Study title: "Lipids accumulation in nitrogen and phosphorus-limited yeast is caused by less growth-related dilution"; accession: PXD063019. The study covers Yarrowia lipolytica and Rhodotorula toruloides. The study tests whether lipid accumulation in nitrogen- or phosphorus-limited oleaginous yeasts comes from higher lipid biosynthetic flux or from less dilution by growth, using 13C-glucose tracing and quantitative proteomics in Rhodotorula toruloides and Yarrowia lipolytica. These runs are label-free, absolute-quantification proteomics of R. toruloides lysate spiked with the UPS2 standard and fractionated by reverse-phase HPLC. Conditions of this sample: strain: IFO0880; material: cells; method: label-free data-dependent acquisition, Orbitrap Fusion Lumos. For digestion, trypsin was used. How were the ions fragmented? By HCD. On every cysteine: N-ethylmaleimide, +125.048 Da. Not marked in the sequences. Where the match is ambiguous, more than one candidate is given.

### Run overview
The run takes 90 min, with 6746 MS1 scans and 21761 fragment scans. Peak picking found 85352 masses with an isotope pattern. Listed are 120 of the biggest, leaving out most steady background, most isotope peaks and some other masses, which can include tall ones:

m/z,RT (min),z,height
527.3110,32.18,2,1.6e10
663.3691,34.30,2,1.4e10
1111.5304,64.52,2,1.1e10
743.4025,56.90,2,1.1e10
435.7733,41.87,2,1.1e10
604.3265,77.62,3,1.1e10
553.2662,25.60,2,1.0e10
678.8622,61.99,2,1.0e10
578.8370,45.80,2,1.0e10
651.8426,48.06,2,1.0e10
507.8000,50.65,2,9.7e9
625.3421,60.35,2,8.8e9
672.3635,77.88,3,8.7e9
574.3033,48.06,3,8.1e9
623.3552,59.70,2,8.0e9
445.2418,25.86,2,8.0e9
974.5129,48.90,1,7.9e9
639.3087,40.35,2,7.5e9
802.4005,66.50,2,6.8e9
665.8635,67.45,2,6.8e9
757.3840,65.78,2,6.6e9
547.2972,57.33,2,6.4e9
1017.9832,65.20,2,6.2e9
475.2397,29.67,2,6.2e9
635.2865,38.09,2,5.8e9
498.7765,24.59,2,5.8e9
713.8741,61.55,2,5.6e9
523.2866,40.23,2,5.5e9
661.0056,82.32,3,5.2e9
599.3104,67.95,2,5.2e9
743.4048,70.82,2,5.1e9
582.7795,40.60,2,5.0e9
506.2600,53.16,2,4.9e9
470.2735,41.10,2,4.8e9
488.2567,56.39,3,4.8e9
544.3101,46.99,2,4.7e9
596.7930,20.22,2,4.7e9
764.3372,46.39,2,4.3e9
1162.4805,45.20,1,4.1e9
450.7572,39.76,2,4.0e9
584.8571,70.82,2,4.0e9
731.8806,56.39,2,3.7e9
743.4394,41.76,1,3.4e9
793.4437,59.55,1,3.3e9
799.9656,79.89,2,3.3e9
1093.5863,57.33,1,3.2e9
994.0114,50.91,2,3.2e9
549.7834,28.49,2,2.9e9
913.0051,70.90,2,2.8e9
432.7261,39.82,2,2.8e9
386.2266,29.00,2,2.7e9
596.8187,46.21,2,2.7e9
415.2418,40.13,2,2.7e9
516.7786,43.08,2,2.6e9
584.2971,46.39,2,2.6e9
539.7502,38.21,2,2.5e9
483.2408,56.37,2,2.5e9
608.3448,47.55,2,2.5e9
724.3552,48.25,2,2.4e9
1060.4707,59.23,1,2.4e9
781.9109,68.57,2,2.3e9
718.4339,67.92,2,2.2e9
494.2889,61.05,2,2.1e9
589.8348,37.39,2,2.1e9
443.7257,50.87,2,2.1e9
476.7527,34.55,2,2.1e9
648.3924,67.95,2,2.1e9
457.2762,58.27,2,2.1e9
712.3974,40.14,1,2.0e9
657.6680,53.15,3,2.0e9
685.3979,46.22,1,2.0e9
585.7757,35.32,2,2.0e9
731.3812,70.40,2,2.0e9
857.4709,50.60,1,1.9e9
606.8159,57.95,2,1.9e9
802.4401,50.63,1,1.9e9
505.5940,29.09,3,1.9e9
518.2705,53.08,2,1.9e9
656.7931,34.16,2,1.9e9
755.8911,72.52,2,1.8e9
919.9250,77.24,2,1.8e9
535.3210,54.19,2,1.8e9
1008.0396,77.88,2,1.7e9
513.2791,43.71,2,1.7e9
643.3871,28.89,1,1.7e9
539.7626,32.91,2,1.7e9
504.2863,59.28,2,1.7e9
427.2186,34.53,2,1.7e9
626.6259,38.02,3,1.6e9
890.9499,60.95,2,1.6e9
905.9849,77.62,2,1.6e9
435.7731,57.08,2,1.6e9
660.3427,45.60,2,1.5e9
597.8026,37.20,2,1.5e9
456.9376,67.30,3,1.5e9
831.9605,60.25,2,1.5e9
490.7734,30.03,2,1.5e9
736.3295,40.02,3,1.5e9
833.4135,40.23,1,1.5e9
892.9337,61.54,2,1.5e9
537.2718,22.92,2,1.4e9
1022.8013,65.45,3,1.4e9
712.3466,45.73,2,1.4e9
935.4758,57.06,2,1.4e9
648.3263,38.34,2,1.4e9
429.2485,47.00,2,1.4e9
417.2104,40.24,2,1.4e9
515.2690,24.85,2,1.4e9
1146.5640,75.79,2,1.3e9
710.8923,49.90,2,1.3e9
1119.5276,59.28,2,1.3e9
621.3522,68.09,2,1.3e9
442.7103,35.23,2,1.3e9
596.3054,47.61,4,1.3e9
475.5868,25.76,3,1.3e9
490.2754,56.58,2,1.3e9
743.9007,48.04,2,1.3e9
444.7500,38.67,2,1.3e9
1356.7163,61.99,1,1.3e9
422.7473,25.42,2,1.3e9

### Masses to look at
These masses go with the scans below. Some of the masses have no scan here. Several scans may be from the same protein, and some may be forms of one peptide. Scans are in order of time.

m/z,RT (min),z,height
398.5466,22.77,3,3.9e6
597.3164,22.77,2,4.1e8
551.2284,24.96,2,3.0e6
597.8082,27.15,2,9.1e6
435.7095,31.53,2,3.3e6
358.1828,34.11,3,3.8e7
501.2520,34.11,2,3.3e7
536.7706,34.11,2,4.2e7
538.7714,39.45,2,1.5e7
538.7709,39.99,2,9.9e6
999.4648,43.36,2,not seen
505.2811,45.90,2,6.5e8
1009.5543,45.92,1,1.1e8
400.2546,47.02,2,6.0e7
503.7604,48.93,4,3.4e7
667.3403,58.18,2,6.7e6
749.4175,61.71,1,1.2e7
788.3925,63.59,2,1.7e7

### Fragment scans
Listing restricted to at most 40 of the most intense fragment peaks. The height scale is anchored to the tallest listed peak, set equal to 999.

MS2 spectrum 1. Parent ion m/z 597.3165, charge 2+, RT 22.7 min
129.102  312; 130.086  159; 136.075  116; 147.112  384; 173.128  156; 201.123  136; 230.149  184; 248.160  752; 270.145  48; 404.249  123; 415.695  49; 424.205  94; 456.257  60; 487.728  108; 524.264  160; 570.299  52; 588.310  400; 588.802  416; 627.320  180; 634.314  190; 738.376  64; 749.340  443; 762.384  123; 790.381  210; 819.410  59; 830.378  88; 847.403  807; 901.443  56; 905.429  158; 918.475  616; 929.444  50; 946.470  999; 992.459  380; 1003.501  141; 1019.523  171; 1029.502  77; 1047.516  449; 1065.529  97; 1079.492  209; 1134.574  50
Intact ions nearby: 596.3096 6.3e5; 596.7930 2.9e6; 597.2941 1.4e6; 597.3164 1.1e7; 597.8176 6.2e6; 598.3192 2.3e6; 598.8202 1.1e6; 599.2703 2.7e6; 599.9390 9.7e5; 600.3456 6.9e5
Peak labels: 147.11: y1 +K | 248.16: y2 +T | 404.25: y4 +GV | 738.38: y7 +NGY | 456.26: b4 | 570.30: b5 +N | 627.32: b6 +G | 790.38: b7 +Y | 847.40: b8 +G | 424.21: b8++ | 946.47: b9 +V | 1047.52: b10 +T | 524.26: b10++ | 129.10: y1-H2O | 130.09: y1-NH3 | 230.15: y2-H2O | 1019.52: y10-H2O | 830.38: b8-NH3 | 415.70: b8-NH3++ | 929.44: b9-NH3 | 1029.50: b10-H2O | 762.38: a7 | 819.41: a8 | 918.48: a9 | 588.31: precursor-H2O++ | 588.80: precursor-NH3++ | 136.08: imm Y
Candidates:
1. RLGENGYGVTK (prob. 0.99)
Source protein: Small subunit ribosomal protein S2 (Rt10032_c01g0186, A0A511K751)
Apparently also in the isolation window: LSSGVDTQTER/2 at m/z 596.79, with 201.12: b2 | 634.31: y5 | 749.34: y6 | 905.43: y8 | 992.46: y9 | 1079.49: y10

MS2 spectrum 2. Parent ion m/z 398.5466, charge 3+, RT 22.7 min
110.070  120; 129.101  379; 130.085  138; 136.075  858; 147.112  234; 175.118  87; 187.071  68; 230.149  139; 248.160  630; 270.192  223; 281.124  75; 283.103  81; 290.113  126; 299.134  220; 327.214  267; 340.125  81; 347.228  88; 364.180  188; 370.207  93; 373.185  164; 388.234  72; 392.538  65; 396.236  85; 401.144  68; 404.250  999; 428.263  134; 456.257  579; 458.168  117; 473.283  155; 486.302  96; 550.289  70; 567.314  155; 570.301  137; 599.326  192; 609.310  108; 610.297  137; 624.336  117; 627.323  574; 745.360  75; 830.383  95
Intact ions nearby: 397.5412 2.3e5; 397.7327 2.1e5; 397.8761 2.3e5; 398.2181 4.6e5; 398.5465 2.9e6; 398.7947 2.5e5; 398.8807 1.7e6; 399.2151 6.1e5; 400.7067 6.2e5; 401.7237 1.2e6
Same neutral mass as scan 1, at another charge and at about the same time. The peaks in common include scan 1's b4, b5, b6, y1, y2 and y4.
Peak labels: 147.11: y1 +K | 248.16: y2 +T | 347.23: y3 +V | 404.25: y4 +G | 567.31: y5 +Y | 624.34: y6 +G | 270.19: b2 +RL | 327.21: b3 +G | 456.26: b4 +E | 570.30: b5 +N | 627.32: b6 +G | 129.10: y1-H2O | 130.09: y1-NH3 | 230.15: y2-H2O | 550.29: y5-NH3 | 609.31: b6-H2O | 610.30: b6-NH3 | 830.38: b8-NH3 | 428.26: a4 | 599.33: a6 | 187.07: GE internal | 136.08: imm Y
Candidates:
1. RLGENGYGVTK (prob. 0.99)
Source protein: Small subunit ribosomal protein S2 (Rt10032_c01g0186, A0A511K751)

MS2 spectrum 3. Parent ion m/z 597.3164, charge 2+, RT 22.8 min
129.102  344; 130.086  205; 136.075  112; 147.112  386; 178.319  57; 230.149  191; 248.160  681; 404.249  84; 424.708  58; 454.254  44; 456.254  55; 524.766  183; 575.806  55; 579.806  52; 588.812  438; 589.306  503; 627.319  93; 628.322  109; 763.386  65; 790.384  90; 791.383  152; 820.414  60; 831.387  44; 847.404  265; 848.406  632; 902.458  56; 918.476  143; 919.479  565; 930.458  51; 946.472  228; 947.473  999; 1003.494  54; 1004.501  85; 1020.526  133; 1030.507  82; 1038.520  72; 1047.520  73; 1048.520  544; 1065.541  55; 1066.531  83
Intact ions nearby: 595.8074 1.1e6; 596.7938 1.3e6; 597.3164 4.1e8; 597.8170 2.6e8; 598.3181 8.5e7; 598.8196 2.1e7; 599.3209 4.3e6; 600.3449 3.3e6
Same precursor as scan 1 and at about the same time. The peaks in common include that scan's b6, b7, b8, b9, b10, y1, y2 and y4.
Peak labels: 147.11: y1 +K | 248.16: y2 +T | 404.25: y4 +GV | 456.25: b4 | 627.32: b6 +NG | 790.38: b7 +Y | 847.40: b8 +G | 946.47: b9 +V | 1047.52: b10 +T | 129.10: y1-H2O | 130.09: y1-NH3 | 230.15: y2-H2O | 918.48: a9 | 136.08: imm Y
Candidates:
1. RLGENGYGVTK (prob. 0.99)
Source protein: Small subunit ribosomal protein S2 (Rt10032_c01g0186, A0A511K751)

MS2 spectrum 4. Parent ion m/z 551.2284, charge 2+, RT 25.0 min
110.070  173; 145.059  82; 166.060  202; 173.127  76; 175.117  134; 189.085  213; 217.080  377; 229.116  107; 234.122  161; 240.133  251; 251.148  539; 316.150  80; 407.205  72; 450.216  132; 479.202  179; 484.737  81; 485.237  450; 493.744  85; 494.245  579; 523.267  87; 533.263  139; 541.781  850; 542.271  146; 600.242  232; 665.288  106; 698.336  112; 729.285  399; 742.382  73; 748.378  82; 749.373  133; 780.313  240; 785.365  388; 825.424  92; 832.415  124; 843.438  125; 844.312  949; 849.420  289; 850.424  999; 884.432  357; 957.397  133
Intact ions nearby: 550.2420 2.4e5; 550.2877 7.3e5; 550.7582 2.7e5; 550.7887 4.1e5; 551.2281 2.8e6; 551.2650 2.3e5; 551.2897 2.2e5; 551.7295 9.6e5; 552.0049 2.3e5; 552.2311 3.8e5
Peak labels: 175.12: y1 +R | 600.24: y4 +DM(+15.99)Y | 729.29: y5 +E | 844.31: y6 +D | 957.40: y7 +L | 479.20: y7++ | 145.06: b2 +GS | 665.29: y5-CH4SO | 780.31: y6-CH4SO | 240.13: b3-H2O
Candidates:
1. GSLDEDM(+15.99)YR (prob. 0.99)
Source protein: DNA helicase (FGENESH: predicted gene_2.97, A0A0K3C8U2)
Apparently also in the isolation window: SEVSSSTEFK/2 at m/z 550.76, with 217.08: b2 | 316.15: b3 | 698.34: y6 | 785.37: y7 | 884.43: y8

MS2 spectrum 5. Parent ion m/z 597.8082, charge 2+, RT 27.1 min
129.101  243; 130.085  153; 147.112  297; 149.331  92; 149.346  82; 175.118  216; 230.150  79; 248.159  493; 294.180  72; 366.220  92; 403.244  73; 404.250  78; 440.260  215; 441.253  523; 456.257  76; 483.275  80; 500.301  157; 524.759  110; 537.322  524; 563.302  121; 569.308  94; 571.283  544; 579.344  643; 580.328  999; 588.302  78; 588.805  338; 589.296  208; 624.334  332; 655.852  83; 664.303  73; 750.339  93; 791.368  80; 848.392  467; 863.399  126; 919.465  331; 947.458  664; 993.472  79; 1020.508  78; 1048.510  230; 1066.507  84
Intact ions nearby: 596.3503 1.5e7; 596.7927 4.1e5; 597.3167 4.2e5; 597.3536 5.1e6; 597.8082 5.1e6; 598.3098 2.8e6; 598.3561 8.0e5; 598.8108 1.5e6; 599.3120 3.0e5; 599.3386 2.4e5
Relative to scan 1, this peptide measures about 0.98 Da heavier. The peaks in common include that scan's b4, y1, y2 and y4. Moved by the same mass: scan 1's b5 to 571.28, b7 to 791.37, b8 to 848.39, b9 to 947.46, b10 to 1048.51.
Peak labels: 147.11: y1 +K | 248.16: y2 +T | 404.25: y4 +GV | 624.33: y6 +GY | 456.26: b4 | 571.28: b5 +N(+0.98) | 791.37: b7 +GY | 848.39: b8 +G | 947.46: b9 +V | 1048.51: b10 +T | 524.76: b10++ | 129.10: y1-H2O | 130.09: y1-NH3 | 230.15: y2-H2O | 1020.51: y10-H2O | 919.47: a9 | 588.81: precursor-H2O++ | 589.30: precursor-NH3++
Candidates:
1. RLGEN(+0.98)GYGVTK (prob. 0.99)
Source protein: Small subunit ribosomal protein S2 (Rt10032_c01g0186, A0A511K751)

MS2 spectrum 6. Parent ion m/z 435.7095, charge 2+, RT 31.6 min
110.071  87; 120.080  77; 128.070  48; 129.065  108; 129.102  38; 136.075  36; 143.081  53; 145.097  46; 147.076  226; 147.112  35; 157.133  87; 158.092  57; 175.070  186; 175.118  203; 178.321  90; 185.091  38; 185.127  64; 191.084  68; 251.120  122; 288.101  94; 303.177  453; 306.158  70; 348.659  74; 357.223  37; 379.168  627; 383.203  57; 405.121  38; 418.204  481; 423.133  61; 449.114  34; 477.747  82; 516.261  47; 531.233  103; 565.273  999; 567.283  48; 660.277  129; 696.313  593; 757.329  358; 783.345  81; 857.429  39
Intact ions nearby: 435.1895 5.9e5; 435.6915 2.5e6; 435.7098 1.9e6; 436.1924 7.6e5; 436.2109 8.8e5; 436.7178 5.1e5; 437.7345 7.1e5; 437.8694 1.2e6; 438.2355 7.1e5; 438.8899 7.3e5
Peak labels: no assignments
Candidates: not identified

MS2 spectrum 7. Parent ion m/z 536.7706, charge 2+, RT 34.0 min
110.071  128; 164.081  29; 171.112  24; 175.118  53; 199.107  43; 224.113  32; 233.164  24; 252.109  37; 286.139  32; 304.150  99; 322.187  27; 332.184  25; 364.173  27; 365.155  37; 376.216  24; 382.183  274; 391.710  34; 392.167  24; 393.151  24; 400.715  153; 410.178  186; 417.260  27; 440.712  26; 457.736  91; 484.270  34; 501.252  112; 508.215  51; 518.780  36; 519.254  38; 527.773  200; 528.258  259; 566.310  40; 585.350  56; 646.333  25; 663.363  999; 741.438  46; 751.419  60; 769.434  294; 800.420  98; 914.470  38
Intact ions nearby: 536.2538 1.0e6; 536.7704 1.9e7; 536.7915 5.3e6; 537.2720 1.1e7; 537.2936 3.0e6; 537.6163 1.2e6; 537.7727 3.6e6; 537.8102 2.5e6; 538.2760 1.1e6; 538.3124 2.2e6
Peak labels: 175.12: y1 +R | 322.19: y2 +F | 566.31: y4 +ML | 663.36: y5 +P | 332.18: y5++ | 800.42: y6 +H | 400.72: y6++ | 914.47: y7 +N | 457.74: y7++ | 501.25: y8++ +S | 410.18: b4 | 417.26: y3-H2O | 646.33: y5-NH3 | 392.17: b4-H2O | 393.15: b4-NH3 | 440.71: b8-H2O++ | 382.18: a4 | 528.26: precursor-NH3++ | 224.11: NH-CO internal | 252.11: NH internal | 110.07: imm H
Candidates:
1. ASNHPMLFR (prob. 0.99)
Source protein: DNA helicase (FGENESH: predicted gene_2.97, A0A0K3C8U2)

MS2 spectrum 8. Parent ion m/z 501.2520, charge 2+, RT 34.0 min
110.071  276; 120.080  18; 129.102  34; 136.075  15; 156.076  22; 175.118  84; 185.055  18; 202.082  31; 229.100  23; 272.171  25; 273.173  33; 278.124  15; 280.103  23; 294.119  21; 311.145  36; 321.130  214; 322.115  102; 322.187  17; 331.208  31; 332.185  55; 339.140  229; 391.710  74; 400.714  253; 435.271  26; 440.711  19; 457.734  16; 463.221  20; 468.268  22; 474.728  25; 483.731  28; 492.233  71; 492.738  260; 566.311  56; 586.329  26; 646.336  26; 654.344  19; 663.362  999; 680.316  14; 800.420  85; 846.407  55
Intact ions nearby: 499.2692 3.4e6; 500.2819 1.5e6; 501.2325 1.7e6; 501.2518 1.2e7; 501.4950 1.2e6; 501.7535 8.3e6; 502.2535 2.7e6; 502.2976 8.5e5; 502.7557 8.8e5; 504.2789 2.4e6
Against scan 7, this peptide measures about 71.04 Da lighter. The two peak together, so the shorter may have broken off the longer in the ion source. The peaks in common include scan 7's y1, y2, y4, y5, y5++, y6, y6++ and y7++. Shifted by that mass: scan 7's b4 to 339.14 (b3 here).
Peak labels: 175.12: y1 +R | 322.19: y2 +F | 435.27: y3 +L | 566.31: y4 +M | 663.36: y5 +P | 332.19: y5++ | 800.42: y6 +H | 400.71: y6++ | 457.73: y7++ +N | 202.08: b2 +SN | 339.14: b3 +H | 680.32: b6 +PML | 646.34: y5-NH3 | 185.06: b2-NH3 | 321.13: b3-H2O | 322.12: b3-NH3 | 311.15: a3 | 492.74: precursor-NH3++ | 229.10: PM internal | 110.07: imm H | 120.08: imm F
Candidates:
1. SNHPMLFR (prob. 0.99)
Source protein: DNA helicase (FGENESH: predicted gene_2.97, A0A0K3C8U2)

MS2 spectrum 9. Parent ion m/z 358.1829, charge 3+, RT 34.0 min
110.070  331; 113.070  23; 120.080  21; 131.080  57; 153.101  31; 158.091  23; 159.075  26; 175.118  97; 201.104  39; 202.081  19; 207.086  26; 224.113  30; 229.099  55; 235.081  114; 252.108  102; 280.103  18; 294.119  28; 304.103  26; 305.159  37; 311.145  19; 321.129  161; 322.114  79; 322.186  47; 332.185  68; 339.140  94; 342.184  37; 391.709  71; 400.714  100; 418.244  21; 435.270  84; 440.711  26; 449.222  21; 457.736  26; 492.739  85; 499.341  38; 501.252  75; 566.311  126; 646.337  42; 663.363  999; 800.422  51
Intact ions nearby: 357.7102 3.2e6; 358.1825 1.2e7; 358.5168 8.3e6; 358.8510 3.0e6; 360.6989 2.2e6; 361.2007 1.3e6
Same neutral mass as scan 7, at another charge and at about the same time. Recurring here: that scan's y2, y4, y5, y5++, y6, y6++, y7++ and y8++.
Peak labels: 175.12: y1 +R | 322.19: y2 +F | 435.27: y3 +L | 566.31: y4 +M | 663.36: y5 +P | 332.19: y5++ | 800.42: y6 +H | 400.71: y6++ | 457.74: y7++ +N | 501.25: y8++ +S | 159.08: b2 +AS | 158.09: y1-NH3 | 305.16: y2-NH3 | 418.24: y3-NH3 | 646.34: y5-NH3 | 449.22: y7-NH3++ | 492.74: y8-NH3++ | 440.71: b8-H2O++ | 131.08: a2 | 201.10: PM-CO internal | 202.08: SN internal | 224.11: NH-CO internal | 229.10: PM internal | 252.11: NH internal | 321.13: SNH-H2O internal | 339.14: SNH internal | 342.18: PML internal | 110.07: imm H | 120.08: imm F
Candidates:
1. ASNHPMLFR (prob. 0.99)
Source protein: DNA helicase (FGENESH: predicted gene_2.97, A0A0K3C8U2)

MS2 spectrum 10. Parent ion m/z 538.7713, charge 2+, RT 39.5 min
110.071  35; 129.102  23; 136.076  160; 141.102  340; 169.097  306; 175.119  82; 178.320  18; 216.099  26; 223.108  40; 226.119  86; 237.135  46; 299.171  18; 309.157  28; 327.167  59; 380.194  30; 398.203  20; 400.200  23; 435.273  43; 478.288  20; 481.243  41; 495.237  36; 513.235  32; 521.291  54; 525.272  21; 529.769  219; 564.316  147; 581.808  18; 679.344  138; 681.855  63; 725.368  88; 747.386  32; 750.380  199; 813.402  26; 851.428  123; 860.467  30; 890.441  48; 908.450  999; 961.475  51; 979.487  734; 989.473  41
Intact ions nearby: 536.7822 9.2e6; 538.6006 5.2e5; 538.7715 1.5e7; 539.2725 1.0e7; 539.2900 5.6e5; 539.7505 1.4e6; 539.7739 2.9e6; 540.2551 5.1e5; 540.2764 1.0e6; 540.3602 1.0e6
Peak labels: 175.12: y1 +R | 435.27: y3 +FI | 564.32: y4 +E | 679.34: y5 +D | 750.38: y6 +A | 851.43: y7 +T | 908.45: y8 +G | 979.49: y9 +A | 169.10: b2 +PA | 226.12: b3 +G | 327.17: b4 +T | 398.20: b5 +A | 513.24: b6 +D | 890.44: y8-H2O | 961.48: y9-H2O | 481.24: y9-H2O++ | 309.16: b4-H2O | 380.19: b5-H2O | 141.10: a2 | 299.17: a4 | 529.77: precursor-H2O++
Candidates:
1. PAGTADEFIR (prob. 0.99)
Source protein: Myosin regulatory light chain cdc4 (Rt10032_c06g2995, A0A511KF24)

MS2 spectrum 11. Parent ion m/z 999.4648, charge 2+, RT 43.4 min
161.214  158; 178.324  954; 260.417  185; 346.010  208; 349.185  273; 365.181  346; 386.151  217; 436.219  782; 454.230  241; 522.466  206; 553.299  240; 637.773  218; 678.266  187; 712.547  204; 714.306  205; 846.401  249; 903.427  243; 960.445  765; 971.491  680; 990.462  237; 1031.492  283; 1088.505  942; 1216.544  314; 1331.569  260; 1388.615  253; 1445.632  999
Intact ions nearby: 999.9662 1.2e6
Peak labels: 349.19: y3 +SSR | 846.40: y9 | 903.43: y10 +G | 960.45: y11 +G | 1031.49: y12 +A | 1088.51: y13 +G | 1216.54: y15 +GA | 1331.57: y16 +D | 1388.62: y17 +G | 1445.63: y18 +G | 454.23: b5 | 553.30: b6 +V | 714.31: y18-H2O++ | 365.18: b4-H2O | 436.22: b5-H2O | 990.46: precursor-H2O++
Candidates:
1. (-17.03)-QIASAVGGDGAGAGGPQSGGASSR (prob. 0.90)
Source protein: BY PROTMAP: gi|472584386|gb|EMS21980.1| mRNA binding post-transcriptional regulator (Csx1) [Rhodosporidium toruloides NP11] gi|647395277|emb|CDR36570.1| RHTO0S02e03928g1_1 [Rhodosporidium toruloides] (FGENESH: predicted gene_8.385, A0A0K3CG20)

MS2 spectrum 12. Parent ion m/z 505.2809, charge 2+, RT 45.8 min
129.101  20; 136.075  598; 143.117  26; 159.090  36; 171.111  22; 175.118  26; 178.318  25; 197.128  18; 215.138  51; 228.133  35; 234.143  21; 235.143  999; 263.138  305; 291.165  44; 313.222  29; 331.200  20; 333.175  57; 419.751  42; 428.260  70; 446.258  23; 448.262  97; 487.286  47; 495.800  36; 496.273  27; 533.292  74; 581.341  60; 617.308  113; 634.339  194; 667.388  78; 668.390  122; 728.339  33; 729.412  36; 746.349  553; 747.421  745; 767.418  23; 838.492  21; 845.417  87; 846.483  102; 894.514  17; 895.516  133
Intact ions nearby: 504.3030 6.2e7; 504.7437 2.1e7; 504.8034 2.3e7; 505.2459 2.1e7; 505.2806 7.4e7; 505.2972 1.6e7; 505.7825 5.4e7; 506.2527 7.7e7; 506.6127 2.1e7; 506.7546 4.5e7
Peak labels: 333.18: y3 +GEK | 446.26: y4 +L | 533.29: y5 +S | 634.34: y6 +T | 747.42: y7 +L | 846.48: y8 +V | 263.14: b2 +YV | 129.10: y1-H2O | 617.31: y6-NH3 | 729.41: y7-H2O | 235.14: a2 | 496.27: precursor-H2O++ | 143.12: LG-CO internal | 171.11: LG internal | 197.13: LT-H2O internal | 215.14: LT internal | 136.08: imm Y
Candidates:
1. YVLTSLGEK (prob. 0.99)
Source protein: Myosin regulatory light chain cdc4 (Rt10032_c06g2995, A0A511KF24)

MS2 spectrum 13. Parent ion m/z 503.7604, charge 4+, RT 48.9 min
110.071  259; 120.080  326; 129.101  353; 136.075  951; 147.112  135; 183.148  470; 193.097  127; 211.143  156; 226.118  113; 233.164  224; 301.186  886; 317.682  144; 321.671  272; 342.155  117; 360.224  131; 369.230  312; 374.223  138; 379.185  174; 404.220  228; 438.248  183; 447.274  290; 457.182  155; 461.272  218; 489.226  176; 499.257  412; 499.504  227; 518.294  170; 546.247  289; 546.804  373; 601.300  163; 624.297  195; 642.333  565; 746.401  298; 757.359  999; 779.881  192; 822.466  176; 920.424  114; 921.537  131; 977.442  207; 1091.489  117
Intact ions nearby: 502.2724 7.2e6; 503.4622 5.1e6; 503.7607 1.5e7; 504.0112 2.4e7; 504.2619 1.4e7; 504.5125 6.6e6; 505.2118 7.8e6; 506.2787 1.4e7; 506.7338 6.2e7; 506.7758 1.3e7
Peak labels: 147.11: y1 +K | 301.19: y3 +PG | 438.25: y4 +H | 642.33: y6 +GF | 321.67: y6++ | 757.36: y7 +D | 379.19: y7++ | 920.42: y8 +Y | 977.44: y9 +G | 489.23: y9++ | 1091.49: y10 +N | 546.25: y10++ | 624.30: y12++ +GV | 779.88: y15++ +PTI | 601.30: y17+++ +DK | 211.14: b2 +PI | 822.47: b8 | 921.54: b9 +V | 461.27: b9++ | 518.29: b10++ +N | 546.80: b11++ +G | 129.10: y1-H2O | 317.68: b6-H2O++ | 374.22: b7-H2O++ | 183.15: a2 | 499.26: precursor-H2O++++ | 499.50: precursor-NH3++++ | 342.16: GFH internal | 457.18: DGFH internal | 110.07: imm H | 120.08: imm F | 136.08: imm Y
Candidates:
1. PIDKPTIGVNGYDGFHPGK (prob. 0.99)
Source protein: Alpha/Beta hydrolase fold (FGENESH: predicted gene_2.50, A0A0K3C948)

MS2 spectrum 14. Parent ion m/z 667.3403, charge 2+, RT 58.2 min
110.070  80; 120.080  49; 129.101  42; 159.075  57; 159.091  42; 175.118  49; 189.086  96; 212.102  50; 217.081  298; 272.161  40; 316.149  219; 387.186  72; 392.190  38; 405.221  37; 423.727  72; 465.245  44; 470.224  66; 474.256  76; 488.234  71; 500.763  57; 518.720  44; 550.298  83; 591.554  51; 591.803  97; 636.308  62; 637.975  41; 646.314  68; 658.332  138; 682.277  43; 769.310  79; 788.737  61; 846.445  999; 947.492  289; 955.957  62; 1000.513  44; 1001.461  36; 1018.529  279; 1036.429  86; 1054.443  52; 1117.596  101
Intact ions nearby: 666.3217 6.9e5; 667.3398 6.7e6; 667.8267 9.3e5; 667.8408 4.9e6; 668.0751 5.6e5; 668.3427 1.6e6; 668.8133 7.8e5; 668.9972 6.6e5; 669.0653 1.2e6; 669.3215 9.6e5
Peak labels: 175.12: y1 +R | 636.31: y5 | 846.45: y7 +PL | 423.73: y7++ | 947.49: y8 +T | 1018.53: y9 +A | 1117.60: y10 +V | 217.08: b2 +SE | 316.15: b3 +V | 387.19: b4 +A | 488.23: b5 +T | 465.25: y8-H2O++ | 1000.51: y9-H2O | 500.76: y9-H2O++ | 550.30: y10-H2O++ | 470.22: b5-H2O | 189.09: a2 | 658.33: precursor-H2O++ | 272.16: VAT internal | 159.09: imm W
Candidates:
1. SEVATPLSSWTR (prob. 0.99)
Source protein: RHTO0S11e05446g1_1 (RHTO0S_11e05446g, A0A061BFT6)

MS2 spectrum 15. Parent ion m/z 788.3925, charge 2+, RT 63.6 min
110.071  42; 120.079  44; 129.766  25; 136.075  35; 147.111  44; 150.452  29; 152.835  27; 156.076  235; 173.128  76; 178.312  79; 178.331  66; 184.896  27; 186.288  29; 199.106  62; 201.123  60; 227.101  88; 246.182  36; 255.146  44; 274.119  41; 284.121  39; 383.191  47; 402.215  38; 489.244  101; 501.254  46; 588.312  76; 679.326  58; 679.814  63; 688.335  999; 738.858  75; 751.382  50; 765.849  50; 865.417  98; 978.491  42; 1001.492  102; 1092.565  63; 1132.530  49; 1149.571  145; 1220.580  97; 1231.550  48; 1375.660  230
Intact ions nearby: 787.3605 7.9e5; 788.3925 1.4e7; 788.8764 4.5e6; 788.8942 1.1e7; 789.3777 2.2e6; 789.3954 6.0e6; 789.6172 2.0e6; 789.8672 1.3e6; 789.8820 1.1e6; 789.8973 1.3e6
Peak labels: 156.08: y1 +H | 255.15: y2 +V | 402.22: y3 +F | 489.24: y4 +S | 588.31: y5 +V | 751.38: y6 +Y | 865.42: y7 +N | 978.49: y8 +I | 1149.57: y10 +GN | 1375.66: y12 +PE | 688.34: y12++ | 738.86: y13++ +T | 201.12: b2 +VT | 1132.53: y10-NH3 | 679.33: y12-H2O++ | 679.81: y12-NH3++ | 173.13: a2 | 199.11: TP internal | 227.10: PE internal | 110.07: imm H | 120.08: imm F | 136.08: imm Y
Candidates:
1. VTPEGNINYVSFVH (prob. 0.99)
Source protein: Myosin regulatory light chain cdc4 (Rt10032_c06g2995, A0A511KF24)

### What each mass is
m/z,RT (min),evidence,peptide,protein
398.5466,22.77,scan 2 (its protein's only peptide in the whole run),RLGENGYGVTK,Small subunit ribosomal protein S2 (A0A511K751) (rests on one peptide)
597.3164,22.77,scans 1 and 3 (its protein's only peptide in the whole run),RLGENGYGVTK,Small subunit ribosomal protein S2 (A0A511K751) (rests on one peptide)
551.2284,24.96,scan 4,GSLDEDM(+15.99)YR,DNA helicase (A0A0K3C8U2)
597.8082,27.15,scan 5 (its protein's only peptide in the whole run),RLGEN(+0.98)GYGVTK,Small subunit ribosomal protein S2 (A0A511K751) (rests on one peptide)
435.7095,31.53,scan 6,no label,-
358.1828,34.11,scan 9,ASNHPMLFR,DNA helicase (A0A0K3C8U2)
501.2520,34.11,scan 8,SNHPMLFR,DNA helicase (A0A0K3C8U2)
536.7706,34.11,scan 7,ASNHPMLFR,DNA helicase (A0A0K3C8U2)
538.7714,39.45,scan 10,PAGTADEFIR,Myosin regulatory light chain cdc4 (A0A511KF24)
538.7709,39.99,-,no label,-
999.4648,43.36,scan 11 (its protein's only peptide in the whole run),(-17.03)-QIASAVGGDGAGAGGPQSGGASSR,BY PROTMAP: gi|472584386|gb|EMS21980.1| mRNA binding post-transcriptional regulator (Csx1) [Rhodosporidium toruloides NP11] gi|647395277|emb|CDR36570.1| RHTO0S02e03928g1_1 [Rhodosporidium toruloides] (A0A0K3CG20) (rests on one peptide)
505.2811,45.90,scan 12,YVLTSLGEK,Myosin regulatory light chain cdc4 (A0A511KF24)
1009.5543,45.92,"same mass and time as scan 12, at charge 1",YVLTSLGEK,Myosin regulatory light chain cdc4 (A0A511KF24)
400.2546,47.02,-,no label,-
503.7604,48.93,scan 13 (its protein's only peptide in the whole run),PIDKPTIGVNGYDGFHPGK,Alpha/Beta hydrolase fold (A0A0K3C948) (rests on one peptide)
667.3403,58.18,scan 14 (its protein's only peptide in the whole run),SEVATPLSSWTR,RHTO0S11e05446g1_1 (A0A061BFT6) (rests on one peptide)
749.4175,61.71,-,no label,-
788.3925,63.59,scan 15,VTPEGNINYVSFVH,Myosin regulatory light chain cdc4 (A0A511KF24)

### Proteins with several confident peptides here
- Scans 4, 7, 8 and 9: 3 peptides of DNA helicase (FGENESH: predicted gene_2.97, A0A0K3C8U2). These scans cover residues 1028-1036 and 1228-1236 of its 1311 residues.
- Scans 10, 12 and 15: 3 peptides of Myosin regulatory light chain cdc4 (Rt10032_c06g2995, A0A511KF24). These scans cover residues 85-94, 114-122 and 137-150 of its 373 residues.